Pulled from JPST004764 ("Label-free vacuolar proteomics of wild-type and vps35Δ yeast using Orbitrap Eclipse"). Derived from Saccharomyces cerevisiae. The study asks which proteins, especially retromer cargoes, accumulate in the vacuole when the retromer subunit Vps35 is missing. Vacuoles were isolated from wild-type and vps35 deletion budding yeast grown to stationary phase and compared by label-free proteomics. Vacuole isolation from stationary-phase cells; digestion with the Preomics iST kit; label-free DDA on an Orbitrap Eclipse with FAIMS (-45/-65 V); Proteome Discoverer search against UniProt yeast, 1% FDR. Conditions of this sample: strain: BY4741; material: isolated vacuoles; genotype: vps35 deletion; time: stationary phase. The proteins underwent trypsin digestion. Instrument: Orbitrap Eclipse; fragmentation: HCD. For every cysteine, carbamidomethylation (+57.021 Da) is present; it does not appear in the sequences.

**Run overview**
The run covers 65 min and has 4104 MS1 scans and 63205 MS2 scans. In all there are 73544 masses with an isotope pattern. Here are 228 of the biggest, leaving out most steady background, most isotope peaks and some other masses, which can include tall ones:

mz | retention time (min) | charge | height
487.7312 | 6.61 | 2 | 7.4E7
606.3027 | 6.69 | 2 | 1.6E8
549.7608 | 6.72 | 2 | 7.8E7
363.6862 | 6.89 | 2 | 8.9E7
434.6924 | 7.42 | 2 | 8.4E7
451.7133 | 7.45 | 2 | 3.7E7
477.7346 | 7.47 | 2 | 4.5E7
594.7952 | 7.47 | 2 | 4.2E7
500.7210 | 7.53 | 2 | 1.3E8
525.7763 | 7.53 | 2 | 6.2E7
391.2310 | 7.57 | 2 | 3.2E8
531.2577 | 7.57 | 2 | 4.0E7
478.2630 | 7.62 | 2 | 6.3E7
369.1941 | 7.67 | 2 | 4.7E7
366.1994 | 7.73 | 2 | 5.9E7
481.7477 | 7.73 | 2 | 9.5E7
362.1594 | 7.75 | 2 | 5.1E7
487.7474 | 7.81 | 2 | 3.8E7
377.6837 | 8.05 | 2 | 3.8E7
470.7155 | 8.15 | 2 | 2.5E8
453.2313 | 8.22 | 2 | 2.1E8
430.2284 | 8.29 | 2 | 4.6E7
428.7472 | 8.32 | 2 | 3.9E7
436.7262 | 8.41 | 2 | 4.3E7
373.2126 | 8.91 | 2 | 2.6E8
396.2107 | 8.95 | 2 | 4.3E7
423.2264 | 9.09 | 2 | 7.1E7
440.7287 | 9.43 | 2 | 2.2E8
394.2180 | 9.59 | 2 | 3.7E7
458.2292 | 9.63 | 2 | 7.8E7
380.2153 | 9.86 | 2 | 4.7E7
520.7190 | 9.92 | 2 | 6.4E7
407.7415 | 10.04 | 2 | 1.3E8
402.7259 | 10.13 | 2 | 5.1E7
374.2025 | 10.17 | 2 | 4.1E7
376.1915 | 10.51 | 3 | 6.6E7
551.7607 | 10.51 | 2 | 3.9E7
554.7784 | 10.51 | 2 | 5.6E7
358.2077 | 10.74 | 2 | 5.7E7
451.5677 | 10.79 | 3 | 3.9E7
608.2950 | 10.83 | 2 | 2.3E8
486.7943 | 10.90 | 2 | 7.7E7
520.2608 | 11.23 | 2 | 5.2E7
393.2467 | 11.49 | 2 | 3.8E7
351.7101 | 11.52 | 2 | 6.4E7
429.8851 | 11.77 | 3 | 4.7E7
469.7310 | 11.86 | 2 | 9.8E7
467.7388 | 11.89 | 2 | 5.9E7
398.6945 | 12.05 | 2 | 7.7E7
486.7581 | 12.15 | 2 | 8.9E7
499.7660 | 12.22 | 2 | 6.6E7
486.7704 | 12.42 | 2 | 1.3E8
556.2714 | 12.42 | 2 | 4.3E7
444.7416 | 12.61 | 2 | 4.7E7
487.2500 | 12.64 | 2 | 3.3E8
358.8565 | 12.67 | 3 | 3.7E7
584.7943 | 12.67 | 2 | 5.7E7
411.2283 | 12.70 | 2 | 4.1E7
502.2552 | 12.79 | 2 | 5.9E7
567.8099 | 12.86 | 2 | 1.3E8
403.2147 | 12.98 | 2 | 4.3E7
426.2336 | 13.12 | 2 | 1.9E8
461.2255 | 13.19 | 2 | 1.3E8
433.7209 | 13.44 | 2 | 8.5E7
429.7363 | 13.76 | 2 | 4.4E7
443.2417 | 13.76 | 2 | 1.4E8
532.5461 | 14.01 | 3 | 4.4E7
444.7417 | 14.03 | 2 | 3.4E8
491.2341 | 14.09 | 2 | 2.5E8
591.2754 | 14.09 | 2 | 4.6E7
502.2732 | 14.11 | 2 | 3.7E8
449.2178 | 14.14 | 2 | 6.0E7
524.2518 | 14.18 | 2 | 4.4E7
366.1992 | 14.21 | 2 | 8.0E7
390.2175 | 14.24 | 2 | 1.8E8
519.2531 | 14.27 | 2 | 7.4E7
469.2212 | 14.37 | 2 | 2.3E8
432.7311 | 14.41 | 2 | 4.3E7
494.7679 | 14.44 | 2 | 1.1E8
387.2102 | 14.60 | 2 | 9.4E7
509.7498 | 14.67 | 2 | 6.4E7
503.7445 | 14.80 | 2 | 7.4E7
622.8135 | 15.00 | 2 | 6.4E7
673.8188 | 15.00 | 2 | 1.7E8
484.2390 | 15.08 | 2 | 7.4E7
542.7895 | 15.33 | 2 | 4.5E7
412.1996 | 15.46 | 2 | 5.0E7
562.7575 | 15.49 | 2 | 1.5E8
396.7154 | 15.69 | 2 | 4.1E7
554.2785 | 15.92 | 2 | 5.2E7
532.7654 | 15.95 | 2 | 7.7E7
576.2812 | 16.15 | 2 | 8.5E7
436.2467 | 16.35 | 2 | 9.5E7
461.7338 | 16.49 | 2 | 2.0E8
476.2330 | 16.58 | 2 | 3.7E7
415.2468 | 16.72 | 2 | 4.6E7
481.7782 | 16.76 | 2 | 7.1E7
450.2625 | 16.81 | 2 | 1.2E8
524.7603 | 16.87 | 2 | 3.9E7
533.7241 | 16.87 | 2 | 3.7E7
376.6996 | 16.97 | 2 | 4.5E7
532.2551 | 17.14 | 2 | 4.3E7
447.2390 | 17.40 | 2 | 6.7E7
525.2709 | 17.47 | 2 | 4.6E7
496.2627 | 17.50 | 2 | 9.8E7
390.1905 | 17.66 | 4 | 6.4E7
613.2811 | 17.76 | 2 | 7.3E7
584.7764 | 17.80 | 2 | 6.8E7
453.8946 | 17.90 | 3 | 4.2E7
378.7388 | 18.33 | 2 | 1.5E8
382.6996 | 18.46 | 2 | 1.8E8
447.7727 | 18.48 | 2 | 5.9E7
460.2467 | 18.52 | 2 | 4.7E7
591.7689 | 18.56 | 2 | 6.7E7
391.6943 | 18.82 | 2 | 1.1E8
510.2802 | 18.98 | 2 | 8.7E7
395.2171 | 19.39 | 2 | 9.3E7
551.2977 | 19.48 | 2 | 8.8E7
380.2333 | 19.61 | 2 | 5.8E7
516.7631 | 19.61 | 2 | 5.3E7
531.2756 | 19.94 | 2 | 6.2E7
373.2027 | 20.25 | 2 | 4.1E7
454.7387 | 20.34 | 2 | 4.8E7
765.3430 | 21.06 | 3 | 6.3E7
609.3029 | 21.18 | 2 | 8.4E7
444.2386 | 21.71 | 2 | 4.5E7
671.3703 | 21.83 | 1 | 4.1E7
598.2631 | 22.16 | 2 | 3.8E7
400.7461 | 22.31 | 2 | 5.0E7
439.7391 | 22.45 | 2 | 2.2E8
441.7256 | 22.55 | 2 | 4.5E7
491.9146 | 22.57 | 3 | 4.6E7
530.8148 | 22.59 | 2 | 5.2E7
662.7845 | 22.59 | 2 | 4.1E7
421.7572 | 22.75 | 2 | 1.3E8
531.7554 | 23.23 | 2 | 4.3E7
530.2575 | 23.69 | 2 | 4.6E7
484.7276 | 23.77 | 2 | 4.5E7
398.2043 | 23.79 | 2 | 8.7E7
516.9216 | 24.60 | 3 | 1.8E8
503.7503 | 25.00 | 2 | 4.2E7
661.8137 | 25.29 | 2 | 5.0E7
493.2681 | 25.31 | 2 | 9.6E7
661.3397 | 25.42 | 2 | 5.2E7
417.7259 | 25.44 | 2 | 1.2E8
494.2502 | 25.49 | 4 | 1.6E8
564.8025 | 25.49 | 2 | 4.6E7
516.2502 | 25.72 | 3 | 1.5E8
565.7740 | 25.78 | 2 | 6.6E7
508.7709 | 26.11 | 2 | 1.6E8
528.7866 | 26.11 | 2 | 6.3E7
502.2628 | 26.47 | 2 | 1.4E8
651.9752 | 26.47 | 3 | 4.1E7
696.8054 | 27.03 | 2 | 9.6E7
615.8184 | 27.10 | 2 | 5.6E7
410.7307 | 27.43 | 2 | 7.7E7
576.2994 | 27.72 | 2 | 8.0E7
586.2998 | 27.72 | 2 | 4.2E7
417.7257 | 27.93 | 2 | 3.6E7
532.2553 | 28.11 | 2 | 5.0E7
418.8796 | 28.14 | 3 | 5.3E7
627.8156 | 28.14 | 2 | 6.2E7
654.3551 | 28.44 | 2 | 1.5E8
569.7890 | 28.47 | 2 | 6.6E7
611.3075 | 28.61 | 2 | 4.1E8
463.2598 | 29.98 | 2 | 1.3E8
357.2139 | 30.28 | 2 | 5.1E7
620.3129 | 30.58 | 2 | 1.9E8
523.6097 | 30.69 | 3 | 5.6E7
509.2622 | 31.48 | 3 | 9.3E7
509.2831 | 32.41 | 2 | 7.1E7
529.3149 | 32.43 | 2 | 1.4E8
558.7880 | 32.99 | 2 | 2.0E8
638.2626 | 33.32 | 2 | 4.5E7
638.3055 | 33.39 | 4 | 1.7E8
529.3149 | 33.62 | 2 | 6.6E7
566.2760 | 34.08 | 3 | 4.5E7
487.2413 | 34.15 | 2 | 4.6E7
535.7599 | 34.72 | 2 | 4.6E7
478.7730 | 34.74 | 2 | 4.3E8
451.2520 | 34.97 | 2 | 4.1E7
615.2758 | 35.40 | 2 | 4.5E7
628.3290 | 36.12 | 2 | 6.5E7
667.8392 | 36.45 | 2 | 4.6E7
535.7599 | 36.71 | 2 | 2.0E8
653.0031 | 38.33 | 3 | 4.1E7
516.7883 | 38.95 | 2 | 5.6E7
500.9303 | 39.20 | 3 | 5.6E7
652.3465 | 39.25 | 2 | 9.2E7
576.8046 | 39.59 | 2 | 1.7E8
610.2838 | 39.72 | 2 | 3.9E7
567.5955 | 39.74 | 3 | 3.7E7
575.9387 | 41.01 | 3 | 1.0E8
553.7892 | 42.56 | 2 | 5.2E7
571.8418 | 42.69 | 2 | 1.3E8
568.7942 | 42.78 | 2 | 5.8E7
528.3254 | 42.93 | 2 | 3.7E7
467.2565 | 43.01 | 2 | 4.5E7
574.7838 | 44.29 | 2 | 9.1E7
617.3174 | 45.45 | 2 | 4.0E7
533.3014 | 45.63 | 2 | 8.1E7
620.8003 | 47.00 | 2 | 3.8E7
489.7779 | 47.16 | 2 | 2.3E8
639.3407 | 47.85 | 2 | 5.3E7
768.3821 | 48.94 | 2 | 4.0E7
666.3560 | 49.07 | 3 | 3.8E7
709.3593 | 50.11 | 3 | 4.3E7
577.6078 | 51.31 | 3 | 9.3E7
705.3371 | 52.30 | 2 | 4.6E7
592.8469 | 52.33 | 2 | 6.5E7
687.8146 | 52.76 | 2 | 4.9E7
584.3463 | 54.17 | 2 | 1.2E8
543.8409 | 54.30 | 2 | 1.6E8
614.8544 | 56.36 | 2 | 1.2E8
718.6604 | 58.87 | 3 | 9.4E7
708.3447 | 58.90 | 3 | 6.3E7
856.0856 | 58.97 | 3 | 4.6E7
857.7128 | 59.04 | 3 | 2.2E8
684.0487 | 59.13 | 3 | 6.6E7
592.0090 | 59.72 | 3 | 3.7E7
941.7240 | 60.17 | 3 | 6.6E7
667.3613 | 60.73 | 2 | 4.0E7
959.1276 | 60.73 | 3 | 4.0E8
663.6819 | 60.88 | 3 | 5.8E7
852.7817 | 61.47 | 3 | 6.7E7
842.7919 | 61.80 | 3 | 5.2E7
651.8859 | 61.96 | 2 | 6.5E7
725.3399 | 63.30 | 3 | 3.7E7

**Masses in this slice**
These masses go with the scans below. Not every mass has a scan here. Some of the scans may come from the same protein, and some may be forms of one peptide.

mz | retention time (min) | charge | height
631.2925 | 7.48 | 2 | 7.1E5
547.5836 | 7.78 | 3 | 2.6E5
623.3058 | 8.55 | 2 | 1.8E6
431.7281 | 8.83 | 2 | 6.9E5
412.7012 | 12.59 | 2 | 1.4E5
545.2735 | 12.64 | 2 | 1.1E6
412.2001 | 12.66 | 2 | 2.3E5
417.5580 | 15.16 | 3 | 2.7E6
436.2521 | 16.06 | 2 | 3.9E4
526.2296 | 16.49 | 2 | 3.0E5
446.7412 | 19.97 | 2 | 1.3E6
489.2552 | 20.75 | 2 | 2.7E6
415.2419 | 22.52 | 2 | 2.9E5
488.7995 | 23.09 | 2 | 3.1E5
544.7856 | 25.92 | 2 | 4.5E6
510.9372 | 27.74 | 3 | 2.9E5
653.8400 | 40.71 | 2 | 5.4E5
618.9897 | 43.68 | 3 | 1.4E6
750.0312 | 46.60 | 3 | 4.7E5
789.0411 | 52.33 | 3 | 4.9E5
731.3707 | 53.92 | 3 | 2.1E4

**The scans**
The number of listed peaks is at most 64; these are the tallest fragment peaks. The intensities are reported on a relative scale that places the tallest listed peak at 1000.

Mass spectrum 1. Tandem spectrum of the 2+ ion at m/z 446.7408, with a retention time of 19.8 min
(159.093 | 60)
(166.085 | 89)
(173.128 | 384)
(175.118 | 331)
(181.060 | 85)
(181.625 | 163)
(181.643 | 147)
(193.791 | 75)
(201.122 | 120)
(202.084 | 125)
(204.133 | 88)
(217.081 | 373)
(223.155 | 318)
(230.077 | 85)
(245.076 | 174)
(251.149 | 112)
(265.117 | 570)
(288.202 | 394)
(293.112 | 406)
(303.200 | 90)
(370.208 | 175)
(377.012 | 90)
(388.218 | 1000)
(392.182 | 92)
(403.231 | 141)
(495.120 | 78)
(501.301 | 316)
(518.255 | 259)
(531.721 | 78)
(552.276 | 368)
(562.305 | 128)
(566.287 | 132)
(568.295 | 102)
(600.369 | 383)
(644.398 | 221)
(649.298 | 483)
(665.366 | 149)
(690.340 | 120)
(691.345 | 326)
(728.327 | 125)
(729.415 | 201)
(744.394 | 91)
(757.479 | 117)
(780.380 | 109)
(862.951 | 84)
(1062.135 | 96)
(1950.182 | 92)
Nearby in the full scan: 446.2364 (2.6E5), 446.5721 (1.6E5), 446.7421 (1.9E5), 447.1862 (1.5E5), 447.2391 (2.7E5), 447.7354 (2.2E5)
Peak assignments:
y2	204.13
y4	388.22
y5	501.30
y6	600.37
y7	729.42
b2	293.11
b3	392.18
y4-H2O	370.21
a2	265.12
Sequence: YEVLPSGK (firm)
Source protein: Probable phospholipid-transporting ATPase DNF3 (DNF3, Q12674)

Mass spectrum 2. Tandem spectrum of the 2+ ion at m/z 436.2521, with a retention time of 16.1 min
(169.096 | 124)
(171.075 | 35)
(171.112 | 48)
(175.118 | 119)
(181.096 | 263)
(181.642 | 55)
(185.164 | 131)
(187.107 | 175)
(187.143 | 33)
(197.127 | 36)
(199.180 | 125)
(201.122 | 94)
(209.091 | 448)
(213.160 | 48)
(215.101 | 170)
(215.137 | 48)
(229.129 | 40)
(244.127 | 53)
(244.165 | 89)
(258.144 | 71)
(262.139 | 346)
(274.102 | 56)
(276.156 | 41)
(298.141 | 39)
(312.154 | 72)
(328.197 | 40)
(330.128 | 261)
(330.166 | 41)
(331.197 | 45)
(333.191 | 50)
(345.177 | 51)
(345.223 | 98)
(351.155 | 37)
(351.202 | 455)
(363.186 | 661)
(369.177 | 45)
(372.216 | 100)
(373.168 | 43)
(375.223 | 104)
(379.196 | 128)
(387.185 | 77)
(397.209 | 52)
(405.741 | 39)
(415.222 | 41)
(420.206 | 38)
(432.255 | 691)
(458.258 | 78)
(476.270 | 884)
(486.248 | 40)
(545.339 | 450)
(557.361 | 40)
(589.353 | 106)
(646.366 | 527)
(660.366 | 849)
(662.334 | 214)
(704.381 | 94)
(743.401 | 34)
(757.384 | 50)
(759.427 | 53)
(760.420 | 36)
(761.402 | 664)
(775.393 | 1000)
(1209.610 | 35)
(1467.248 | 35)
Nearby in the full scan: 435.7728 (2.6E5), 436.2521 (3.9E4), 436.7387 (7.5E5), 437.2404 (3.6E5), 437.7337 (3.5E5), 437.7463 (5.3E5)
Peak assignments: none
Sequence: unassigned

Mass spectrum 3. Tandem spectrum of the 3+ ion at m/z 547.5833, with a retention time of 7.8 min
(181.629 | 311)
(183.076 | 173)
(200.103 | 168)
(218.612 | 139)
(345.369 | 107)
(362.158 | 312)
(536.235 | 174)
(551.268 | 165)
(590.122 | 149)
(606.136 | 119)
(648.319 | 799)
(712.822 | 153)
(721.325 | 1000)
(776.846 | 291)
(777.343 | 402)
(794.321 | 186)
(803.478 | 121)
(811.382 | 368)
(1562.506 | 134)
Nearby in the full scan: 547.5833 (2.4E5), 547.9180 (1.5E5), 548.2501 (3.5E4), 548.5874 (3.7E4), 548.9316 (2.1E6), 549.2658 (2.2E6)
Peak assignments:
y5	551.27
y6	648.32
y7	811.38
y13^2	721.33
b2	200.10
y14-NH3^2	776.85
b2-NH3	183.08
y14-NH3^2 M+1	777.34
Sequence: AQGDDTNKYPSETSK (good)
Source protein: 3,2-trans-enoyl-CoA isomerase (ECI1, Q05871)

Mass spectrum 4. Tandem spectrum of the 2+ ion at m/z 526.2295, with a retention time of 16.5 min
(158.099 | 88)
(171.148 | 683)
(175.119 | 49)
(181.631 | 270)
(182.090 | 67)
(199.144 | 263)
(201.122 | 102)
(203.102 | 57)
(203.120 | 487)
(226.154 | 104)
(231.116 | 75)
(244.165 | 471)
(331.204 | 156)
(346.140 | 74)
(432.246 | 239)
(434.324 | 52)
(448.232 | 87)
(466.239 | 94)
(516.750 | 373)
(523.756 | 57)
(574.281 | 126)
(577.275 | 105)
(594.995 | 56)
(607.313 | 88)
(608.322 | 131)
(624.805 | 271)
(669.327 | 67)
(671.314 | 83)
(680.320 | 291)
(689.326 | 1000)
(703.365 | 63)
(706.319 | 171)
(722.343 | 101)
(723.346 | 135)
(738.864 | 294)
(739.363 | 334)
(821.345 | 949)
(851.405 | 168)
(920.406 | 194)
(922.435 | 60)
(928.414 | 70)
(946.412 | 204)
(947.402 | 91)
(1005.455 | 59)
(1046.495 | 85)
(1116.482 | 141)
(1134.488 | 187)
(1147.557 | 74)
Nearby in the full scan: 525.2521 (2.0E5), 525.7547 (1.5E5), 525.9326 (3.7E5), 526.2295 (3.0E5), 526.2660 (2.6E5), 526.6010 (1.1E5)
Peak assignments:
y1	175.12
y4	448.23
y5	577.28
y6	706.32
y7	821.35
y8	920.41
b2	231.12
b3	346.14
a2	203.12
Sequence: MVDEEAMAR (firm)
Source protein: Probable phospholipid-transporting ATPase DNF3 (DNF3, Q12674)

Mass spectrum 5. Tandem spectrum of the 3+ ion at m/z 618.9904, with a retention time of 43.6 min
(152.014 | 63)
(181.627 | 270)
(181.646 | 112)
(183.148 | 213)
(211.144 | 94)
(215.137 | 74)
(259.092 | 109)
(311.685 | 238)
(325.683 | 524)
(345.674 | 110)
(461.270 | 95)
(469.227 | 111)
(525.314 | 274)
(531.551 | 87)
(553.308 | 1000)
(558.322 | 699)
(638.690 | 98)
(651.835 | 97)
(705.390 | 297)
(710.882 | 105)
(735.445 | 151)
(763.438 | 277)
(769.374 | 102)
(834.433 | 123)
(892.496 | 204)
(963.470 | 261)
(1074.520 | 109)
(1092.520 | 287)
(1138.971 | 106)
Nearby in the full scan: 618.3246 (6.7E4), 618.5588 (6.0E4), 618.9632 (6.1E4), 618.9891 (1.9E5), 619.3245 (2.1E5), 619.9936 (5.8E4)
Peak assignments:
y4	461.27
y5	558.32
y6	705.39
y7	834.43
y8	963.47
y9	1092.52
y11^2	651.84
b5	553.31
b6^2	325.68
b7	763.44
a5	525.31
a7	735.45
int(PI-CO)	183.15
int(PI)	211.14
int(EE)	259.09
int(PIEE)	469.23
Sequence: ERGPIPIEEEFPLNSK (firm)
Source protein: 5'-3' exoribonuclease 1 (XRN1, P22147)

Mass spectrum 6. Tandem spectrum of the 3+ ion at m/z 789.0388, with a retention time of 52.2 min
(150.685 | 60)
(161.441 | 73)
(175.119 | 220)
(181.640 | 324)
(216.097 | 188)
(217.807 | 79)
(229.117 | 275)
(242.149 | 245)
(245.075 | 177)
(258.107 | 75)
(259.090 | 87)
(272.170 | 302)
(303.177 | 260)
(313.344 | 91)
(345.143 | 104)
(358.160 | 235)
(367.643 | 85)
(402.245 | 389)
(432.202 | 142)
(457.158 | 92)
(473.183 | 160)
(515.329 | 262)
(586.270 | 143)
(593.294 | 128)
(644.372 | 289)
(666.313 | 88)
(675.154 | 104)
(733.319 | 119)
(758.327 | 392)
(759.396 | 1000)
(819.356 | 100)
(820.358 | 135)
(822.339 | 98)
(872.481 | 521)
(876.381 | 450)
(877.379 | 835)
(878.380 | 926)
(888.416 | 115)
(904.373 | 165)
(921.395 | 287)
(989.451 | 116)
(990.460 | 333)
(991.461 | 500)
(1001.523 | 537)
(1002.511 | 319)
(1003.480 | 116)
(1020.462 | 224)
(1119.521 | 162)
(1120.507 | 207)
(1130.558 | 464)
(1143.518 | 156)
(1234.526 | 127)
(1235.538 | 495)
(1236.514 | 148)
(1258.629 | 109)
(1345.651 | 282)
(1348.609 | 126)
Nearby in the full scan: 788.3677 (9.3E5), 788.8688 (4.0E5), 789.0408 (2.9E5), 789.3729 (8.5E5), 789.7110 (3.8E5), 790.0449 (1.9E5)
Peak assignments:
y1	175.12
y2	303.18
y3	402.25
y4	515.33
y5	644.37
y6	759.40
y7	872.48
y8	1001.52
y9	1130.56
y10	1258.63
y11	1345.65
b2	242.15
b7	758.33
b8	921.40
b9	1020.46
b11	1235.54
y17-NH3^2	989.45
b8-NH3	904.37
int(SQ)	216.10
int(ID)	229.12
int(DE)	245.08
int(QE)	258.11
int(EE)	259.09
int(EID)	358.16
Sequence: LQEANSDYVSQEEIDELVQR (firm)
Source protein: GTP-binding protein RHO5 (RHO5, P53879)

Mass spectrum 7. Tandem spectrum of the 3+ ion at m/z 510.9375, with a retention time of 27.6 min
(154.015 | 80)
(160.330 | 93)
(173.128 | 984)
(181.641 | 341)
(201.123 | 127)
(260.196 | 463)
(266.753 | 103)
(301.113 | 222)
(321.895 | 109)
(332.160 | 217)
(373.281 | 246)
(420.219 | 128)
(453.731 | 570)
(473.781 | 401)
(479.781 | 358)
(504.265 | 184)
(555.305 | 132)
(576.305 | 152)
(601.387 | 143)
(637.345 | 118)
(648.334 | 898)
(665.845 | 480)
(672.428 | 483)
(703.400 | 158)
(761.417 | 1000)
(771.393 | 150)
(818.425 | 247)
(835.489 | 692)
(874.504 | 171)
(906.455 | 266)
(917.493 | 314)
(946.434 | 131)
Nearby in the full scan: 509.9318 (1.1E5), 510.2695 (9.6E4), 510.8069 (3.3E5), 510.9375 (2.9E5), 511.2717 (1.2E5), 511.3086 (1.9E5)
Peak assignments:
y2	260.20
y4	504.27
y6	703.40
y7	818.43
y8	917.49
y12^2	665.85
b2	201.12
a2	173.13
int(GNE)	301.11
Sequence: TVGNELVDAKDEIK (firm)
Source protein: Golgin IMH1 (IMH1, Q06704)

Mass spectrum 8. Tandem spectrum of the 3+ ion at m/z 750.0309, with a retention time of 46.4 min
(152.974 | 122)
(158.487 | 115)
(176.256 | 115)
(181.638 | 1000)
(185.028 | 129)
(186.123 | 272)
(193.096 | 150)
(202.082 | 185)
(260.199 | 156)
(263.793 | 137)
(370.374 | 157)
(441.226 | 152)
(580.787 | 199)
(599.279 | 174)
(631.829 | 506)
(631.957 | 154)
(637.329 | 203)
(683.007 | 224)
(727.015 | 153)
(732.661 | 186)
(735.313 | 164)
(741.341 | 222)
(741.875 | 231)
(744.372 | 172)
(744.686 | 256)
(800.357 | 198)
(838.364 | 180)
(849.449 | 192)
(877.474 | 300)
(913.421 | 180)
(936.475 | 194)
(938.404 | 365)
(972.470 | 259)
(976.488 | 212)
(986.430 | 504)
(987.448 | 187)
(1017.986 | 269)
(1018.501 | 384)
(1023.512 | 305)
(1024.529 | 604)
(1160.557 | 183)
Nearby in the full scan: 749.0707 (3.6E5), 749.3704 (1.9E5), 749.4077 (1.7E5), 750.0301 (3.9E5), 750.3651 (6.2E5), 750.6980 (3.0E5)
Peak assignments:
y2	260.20
y7	877.47
y10^2	631.83
y17^3	683.01
b2	202.08
b9	986.43
b14^2	800.36
b16^2	938.40
Sequence: NSSQGHFLDTHFNNFELLK (good)
Source protein: Probable phospholipid-transporting ATPase DNF3 (DNF3, Q12674)

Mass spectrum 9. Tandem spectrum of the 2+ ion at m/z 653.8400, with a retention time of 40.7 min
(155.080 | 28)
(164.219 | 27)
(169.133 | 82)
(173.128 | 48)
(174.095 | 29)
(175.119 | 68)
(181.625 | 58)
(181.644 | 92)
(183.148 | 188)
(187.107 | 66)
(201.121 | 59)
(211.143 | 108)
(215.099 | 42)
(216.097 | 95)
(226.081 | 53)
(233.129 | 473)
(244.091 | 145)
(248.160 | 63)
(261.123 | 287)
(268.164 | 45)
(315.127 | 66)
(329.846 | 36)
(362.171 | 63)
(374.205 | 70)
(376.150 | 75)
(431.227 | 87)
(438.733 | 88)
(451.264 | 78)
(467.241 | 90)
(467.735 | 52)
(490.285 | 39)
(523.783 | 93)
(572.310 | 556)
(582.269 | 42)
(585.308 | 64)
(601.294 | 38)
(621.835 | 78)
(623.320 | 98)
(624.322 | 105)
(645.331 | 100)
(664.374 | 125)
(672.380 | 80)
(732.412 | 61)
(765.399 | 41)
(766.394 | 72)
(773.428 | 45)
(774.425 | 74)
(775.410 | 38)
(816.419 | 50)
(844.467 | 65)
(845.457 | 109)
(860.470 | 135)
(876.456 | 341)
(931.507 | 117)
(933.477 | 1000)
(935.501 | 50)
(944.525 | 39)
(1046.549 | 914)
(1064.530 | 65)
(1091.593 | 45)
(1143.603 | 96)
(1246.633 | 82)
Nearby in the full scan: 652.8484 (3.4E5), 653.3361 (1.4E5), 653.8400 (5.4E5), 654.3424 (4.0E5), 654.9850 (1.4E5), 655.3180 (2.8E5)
Peak assignments:
y1	175.12
y3	451.26
y5	664.37
y7	876.46
y7^2	438.73
y8	933.48
y8^2	467.24
y9	1046.55
y9^2	523.78
y10	1143.60
y10^2	572.31
b2	261.12
b3	374.21
b4	431.23
a2	233.13
precursor-NH3^2	645.33
int(GP)	155.08
int(PL-CO)	183.15
int(PL)	211.14
int(PLG)	268.16
Sequence: YPLGPDNVIYR (firm)
Source protein: Probable phospholipid-transporting ATPase DNF3 (DNF3, Q12674)

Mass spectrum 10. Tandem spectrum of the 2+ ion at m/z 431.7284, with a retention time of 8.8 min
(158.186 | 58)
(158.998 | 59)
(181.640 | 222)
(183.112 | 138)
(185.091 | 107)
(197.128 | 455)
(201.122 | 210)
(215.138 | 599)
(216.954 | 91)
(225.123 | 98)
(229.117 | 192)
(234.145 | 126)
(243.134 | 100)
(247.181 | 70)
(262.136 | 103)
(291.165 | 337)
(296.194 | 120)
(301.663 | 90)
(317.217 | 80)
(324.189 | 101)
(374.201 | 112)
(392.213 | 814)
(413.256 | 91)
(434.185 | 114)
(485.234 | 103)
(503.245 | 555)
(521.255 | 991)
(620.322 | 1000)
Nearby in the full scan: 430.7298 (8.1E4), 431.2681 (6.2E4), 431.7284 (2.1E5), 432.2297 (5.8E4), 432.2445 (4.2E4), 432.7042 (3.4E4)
Peak assignments:
y2	234.15
y3	291.17
y4	392.21
y5	521.26
y6	620.32
b2	243.13
y4-H2O	374.20
y5-H2O	503.25
y6-H2O^2	301.66
b2-H2O	225.12
b3-H2O	324.19
a2	215.14
int(VE-CO)	201.12
int(VE)	229.12
Sequence: ELVETGSK (firm)
Source protein: Diphthine methyl ester synthase (DPH5, P32469)

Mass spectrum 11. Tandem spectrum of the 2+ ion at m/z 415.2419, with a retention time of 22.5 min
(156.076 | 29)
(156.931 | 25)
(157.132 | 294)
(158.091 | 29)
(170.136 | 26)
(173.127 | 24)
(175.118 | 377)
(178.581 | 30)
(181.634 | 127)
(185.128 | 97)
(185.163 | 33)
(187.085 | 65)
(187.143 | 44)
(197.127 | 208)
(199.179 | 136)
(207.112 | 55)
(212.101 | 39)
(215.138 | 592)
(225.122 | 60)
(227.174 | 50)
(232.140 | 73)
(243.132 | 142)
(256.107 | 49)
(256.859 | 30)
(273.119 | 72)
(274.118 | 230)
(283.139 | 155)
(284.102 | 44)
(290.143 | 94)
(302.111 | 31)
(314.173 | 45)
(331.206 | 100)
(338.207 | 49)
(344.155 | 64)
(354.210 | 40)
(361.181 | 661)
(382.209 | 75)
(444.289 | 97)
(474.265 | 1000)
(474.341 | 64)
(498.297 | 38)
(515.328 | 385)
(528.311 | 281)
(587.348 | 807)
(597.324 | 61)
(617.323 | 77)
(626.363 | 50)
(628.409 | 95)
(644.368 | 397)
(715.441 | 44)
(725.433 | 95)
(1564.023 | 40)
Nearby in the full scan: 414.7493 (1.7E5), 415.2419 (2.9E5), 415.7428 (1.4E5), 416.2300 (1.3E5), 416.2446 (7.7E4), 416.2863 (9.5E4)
Peak assignments:
y1	175.12
y2	290.14
y3	361.18
y4	474.27
y5	587.35
b2	243.13
y1-NH3	158.09
y2-NH3	273.12
y3-NH3	344.16
b2-H2O	225.12
b3-H2O	338.21
a2	215.14
int(LA-CO)	157.13
int(LA)	185.13
int(II-CO)	199.18
int(II)	227.17
Sequence: EIILADR (firm)
Source protein: Diphthine methyl ester synthase (DPH5, P32469)

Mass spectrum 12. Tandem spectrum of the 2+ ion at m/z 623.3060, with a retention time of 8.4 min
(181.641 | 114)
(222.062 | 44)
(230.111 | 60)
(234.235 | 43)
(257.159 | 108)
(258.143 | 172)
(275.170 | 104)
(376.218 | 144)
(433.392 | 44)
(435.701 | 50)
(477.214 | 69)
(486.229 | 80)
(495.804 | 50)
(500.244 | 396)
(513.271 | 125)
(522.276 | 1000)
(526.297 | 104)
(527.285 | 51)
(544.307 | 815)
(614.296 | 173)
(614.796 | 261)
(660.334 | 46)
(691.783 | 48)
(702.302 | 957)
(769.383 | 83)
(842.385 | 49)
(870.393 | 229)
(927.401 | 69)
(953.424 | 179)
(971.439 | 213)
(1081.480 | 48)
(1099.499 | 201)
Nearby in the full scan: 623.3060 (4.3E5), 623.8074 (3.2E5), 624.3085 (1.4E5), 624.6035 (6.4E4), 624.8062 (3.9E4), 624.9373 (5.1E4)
Peak assignments:
y2	275.17
y3	376.22
y5	544.31
y9^2	522.28
b6	702.30
b8	870.39
b8^2	435.70
b9	971.44
b10	1099.50
y2-H2O	257.16
y2-NH3	258.14
y5-H2O	526.30
y5-NH3	527.29
y9-H2O^2	513.27
b9-H2O	953.42
b9-H2O^2	477.21
b10-H2O	1081.48
precursor-H2O^2	614.30
precursor-NH3^2	614.80
int(TQ)	230.11
int(DLRD)	500.24
Sequence: SDLRDDPATQK (firm)
Source protein: GTP-binding protein RHO5 (RHO5, P53879)

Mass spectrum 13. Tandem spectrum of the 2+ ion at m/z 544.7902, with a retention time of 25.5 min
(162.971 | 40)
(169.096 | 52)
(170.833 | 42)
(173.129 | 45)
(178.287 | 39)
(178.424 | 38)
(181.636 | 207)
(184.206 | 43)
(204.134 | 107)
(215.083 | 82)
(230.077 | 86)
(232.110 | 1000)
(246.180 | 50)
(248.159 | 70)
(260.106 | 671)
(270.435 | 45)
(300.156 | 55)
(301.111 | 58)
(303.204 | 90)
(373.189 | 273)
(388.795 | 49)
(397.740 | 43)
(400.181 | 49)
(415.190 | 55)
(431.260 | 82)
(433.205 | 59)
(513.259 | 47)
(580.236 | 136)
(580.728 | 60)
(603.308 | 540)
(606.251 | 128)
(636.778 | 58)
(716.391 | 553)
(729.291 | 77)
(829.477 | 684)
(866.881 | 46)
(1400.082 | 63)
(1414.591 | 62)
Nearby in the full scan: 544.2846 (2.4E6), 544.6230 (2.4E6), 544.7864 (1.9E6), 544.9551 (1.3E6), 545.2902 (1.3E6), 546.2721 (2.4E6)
Peak assignments:
y2	204.13
y3	303.20
y5	431.26
y7	603.31
y8	716.39
y9	829.48
b2	260.11
b3	373.19
a2	232.11
int(GDG)	230.08
int(GDGA)	301.11
Sequence: CVIIGDGAVGK (firm)
Source protein: GTP-binding protein RHO5 (RHO5, P53879)

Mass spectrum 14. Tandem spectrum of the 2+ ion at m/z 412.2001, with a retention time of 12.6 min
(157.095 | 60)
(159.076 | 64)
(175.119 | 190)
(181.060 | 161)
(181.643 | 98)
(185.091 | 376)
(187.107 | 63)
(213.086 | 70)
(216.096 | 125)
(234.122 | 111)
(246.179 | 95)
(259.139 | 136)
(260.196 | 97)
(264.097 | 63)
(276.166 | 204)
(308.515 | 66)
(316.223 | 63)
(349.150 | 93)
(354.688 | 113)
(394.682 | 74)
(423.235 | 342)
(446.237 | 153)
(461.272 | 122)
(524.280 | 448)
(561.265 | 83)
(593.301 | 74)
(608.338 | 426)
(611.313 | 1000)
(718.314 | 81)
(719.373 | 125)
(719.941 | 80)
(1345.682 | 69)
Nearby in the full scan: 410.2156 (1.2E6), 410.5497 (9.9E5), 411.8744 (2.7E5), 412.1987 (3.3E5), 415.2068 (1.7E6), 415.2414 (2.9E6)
Peak assignments:
y1	175.12
y2	276.17
y3	423.24
y4	524.28
y5	611.31
y6^2	354.69
b2	213.09
y2-NH3	259.14
y5-H2O	593.30
a2	185.09
Sequence: DPSTFTR (firm)
Source protein: Probable phospholipid-transporting ATPase DNF3 (DNF3, Q12674)

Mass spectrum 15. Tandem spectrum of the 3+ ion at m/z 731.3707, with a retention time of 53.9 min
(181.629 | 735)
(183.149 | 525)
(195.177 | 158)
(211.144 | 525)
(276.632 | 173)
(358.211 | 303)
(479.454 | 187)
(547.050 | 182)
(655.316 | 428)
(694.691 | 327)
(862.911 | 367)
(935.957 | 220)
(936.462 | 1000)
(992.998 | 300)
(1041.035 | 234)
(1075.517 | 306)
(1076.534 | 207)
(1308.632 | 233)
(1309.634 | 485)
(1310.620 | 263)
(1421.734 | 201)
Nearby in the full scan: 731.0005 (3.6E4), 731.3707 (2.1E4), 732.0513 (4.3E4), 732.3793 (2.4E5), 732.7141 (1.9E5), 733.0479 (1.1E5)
Peak assignments: none
Sequence: not identified

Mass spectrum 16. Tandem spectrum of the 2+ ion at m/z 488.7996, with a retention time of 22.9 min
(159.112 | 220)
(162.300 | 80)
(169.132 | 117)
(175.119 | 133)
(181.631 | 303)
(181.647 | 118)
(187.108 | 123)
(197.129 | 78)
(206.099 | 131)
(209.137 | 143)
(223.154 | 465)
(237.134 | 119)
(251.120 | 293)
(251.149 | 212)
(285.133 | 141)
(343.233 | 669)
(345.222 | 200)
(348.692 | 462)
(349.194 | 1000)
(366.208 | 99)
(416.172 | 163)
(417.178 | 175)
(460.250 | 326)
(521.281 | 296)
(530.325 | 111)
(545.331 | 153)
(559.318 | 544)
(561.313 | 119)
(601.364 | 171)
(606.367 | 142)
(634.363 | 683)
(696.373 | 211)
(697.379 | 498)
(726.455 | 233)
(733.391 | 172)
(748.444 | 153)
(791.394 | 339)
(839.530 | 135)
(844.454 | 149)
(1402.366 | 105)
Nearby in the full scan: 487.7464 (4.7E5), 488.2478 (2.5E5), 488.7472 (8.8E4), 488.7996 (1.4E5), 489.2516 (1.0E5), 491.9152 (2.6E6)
Peak assignments:
y3	343.23
y7	726.46
y8	839.53
b2	251.15
b5	521.28
b6	634.36
b7^2	366.21
a2	223.15
a6	606.37
Sequence: HINVGIPVK (firm)
Source protein: 5'-3' exoribonuclease 1 (XRN1, P22147)

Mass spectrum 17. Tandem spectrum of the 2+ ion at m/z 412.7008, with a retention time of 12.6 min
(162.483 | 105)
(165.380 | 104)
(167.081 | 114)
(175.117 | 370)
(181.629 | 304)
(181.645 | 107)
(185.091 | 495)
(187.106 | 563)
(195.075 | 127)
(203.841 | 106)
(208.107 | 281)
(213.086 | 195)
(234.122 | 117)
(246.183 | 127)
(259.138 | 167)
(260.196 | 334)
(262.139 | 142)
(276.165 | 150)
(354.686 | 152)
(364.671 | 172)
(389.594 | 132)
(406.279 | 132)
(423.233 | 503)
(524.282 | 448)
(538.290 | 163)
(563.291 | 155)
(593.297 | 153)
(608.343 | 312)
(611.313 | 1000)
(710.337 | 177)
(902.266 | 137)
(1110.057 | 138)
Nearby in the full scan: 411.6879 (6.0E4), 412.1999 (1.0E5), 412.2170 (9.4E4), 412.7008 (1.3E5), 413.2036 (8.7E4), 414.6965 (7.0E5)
Peak assignments:
y1	175.12
y2	276.17
y3	423.23
y4	524.28
y5	611.31
y6^2	354.69
b2	213.09
y2-NH3	259.14
y5-H2O	593.30
b2-H2O	195.08
a2	185.09
Sequence: DPSTFTR at M+1 (firm)
Source protein: Probable phospholipid-transporting ATPase DNF3 (DNF3, Q12674)

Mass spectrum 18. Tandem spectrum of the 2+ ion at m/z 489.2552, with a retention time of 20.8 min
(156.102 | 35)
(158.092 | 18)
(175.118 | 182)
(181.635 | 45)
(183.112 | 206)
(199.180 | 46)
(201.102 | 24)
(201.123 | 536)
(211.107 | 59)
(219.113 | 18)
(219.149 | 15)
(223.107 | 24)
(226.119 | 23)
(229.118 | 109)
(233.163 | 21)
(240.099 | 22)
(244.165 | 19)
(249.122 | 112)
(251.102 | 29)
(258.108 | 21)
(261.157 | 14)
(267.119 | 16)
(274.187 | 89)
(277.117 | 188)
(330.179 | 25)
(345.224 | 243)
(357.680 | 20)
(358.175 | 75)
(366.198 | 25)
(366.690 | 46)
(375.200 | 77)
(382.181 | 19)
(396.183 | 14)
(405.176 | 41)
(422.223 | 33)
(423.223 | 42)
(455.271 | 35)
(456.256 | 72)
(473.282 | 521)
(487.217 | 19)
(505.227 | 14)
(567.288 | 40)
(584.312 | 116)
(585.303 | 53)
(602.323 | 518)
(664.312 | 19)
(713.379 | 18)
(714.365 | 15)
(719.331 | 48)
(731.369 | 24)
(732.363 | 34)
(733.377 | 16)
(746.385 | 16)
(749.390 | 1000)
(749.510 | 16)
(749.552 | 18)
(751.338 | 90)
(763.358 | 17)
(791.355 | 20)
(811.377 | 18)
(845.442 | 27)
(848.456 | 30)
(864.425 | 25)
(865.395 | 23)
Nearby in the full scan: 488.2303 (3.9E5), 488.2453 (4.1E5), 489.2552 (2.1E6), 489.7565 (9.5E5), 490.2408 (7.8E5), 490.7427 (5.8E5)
Peak assignments:
y1	175.12
y2	274.19
y3	345.22
y4	473.28
y5	602.32
y6	749.39
y6^2	375.20
y7	848.46
b2	229.12
b4	505.23
y1-NH3	158.09
y4-H2O	455.27
y4-NH3	456.26
y5-H2O	584.31
y5-NH3	585.30
y6-NH3	732.36
y6-H2O^2	366.20
y6-NH3^2	366.69
b2-H2O	211.11
b3-H2O	358.18
b4-H2O	487.22
a2	201.12
int(EQ-H2O)	240.10
int(FE-CO)	249.12
int(EQ)	258.11
int(FE)	277.12
int(FEQ)	405.18
Sequence: EVFEQAVR (firm)
Source protein: GTP-binding protein RHO5 (RHO5, P53879)

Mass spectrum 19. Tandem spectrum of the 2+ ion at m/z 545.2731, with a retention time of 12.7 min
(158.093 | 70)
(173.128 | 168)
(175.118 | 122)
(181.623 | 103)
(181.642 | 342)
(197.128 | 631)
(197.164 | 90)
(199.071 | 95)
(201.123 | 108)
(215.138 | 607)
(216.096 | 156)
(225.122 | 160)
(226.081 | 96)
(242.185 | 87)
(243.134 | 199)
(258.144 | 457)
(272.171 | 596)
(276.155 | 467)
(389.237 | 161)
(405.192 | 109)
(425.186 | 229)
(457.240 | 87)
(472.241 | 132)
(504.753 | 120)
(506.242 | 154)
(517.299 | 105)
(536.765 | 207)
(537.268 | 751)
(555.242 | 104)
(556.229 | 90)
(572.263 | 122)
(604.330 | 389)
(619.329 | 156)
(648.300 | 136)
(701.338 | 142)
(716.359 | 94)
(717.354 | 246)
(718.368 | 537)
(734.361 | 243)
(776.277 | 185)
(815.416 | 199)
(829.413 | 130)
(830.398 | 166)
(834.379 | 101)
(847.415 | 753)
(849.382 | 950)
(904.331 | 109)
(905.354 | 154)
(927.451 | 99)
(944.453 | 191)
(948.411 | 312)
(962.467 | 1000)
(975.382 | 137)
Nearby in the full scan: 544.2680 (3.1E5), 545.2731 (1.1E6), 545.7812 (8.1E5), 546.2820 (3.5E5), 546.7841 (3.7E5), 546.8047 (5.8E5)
Peak assignments:
y2	276.16
y3	389.24
y4	517.30
y5	604.33
y6	718.37
y7	847.42
b2	243.13
y2-H2O	258.14
y6-NH3	701.34
y8-NH3^2	472.24
b2-H2O	225.12
b5-H2O	555.24
b5-NH3	556.23
a2	215.14
precursor-NH3^2	536.77
Sequence: ELENSQLEK (firm)
Source protein: Golgin IMH1 (IMH1, Q06704)

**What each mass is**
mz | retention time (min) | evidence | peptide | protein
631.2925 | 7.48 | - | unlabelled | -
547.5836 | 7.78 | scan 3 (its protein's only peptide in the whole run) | AQGDDTNKYPSETSK | ECI1 (rests on one peptide)
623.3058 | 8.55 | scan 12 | SDLRDDPATQK | RHO5
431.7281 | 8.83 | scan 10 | ELVETGSK | DPH5
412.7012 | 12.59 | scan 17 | DPSTFTR at M+1 | DNF3
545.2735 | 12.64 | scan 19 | ELENSQLEK | IMH1
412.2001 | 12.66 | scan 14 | DPSTFTR | DNF3
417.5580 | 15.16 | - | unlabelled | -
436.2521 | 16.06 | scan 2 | unlabelled | -
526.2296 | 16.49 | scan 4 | MVDEEAMAR | DNF3
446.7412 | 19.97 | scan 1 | YEVLPSGK | DNF3
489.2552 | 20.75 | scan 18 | EVFEQAVR | RHO5
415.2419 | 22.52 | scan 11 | EIILADR | DPH5
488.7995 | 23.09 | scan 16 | HINVGIPVK | XRN1
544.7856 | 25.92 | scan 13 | CVIIGDGAVGK | RHO5
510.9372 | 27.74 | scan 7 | TVGNELVDAKDEIK | IMH1
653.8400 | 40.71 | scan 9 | YPLGPDNVIYR | DNF3
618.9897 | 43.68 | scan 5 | ERGPIPIEEEFPLNSK | XRN1
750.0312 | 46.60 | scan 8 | NSSQGHFLDTHFNNFELLK | DNF3
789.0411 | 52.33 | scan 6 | LQEANSDYVSQEEIDELVQR | RHO5
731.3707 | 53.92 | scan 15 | unlabelled | -

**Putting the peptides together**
- Scans 1, 4, 8, 9, 14 and 17: 5 peptides of Probable phospholipid-transporting ATPase DNF3 (DNF3, Q12674). These scans cover residues 269-287, 400-410, 886-894, 1539-1545 and 1597-1604 of its 1656 residues.
- Scans 5 and 16: 2 peptides of 5'-3' exoribonuclease 1 (XRN1, P22147). These scans cover residues 913-928 and 1014-1022 of its 1528 residues.
- Scans 6, 12, 13 and 18: 4 peptides of GTP-binding protein RHO5 (RHO5, P53879). These scans cover residues 6-16, 158-168, 170-189 and 208-215 of its 331 residues.
- Scans 7 and 19: 2 peptides of Golgin IMH1 (IMH1, Q06704). These scans cover residues 358-366 and 401-414 of its 911 residues.
- Scans 10 and 11: 2 peptides of Diphthine methyl ester synthase (DPH5, P32469). These scans cover residues 53-67 of its 300 residues.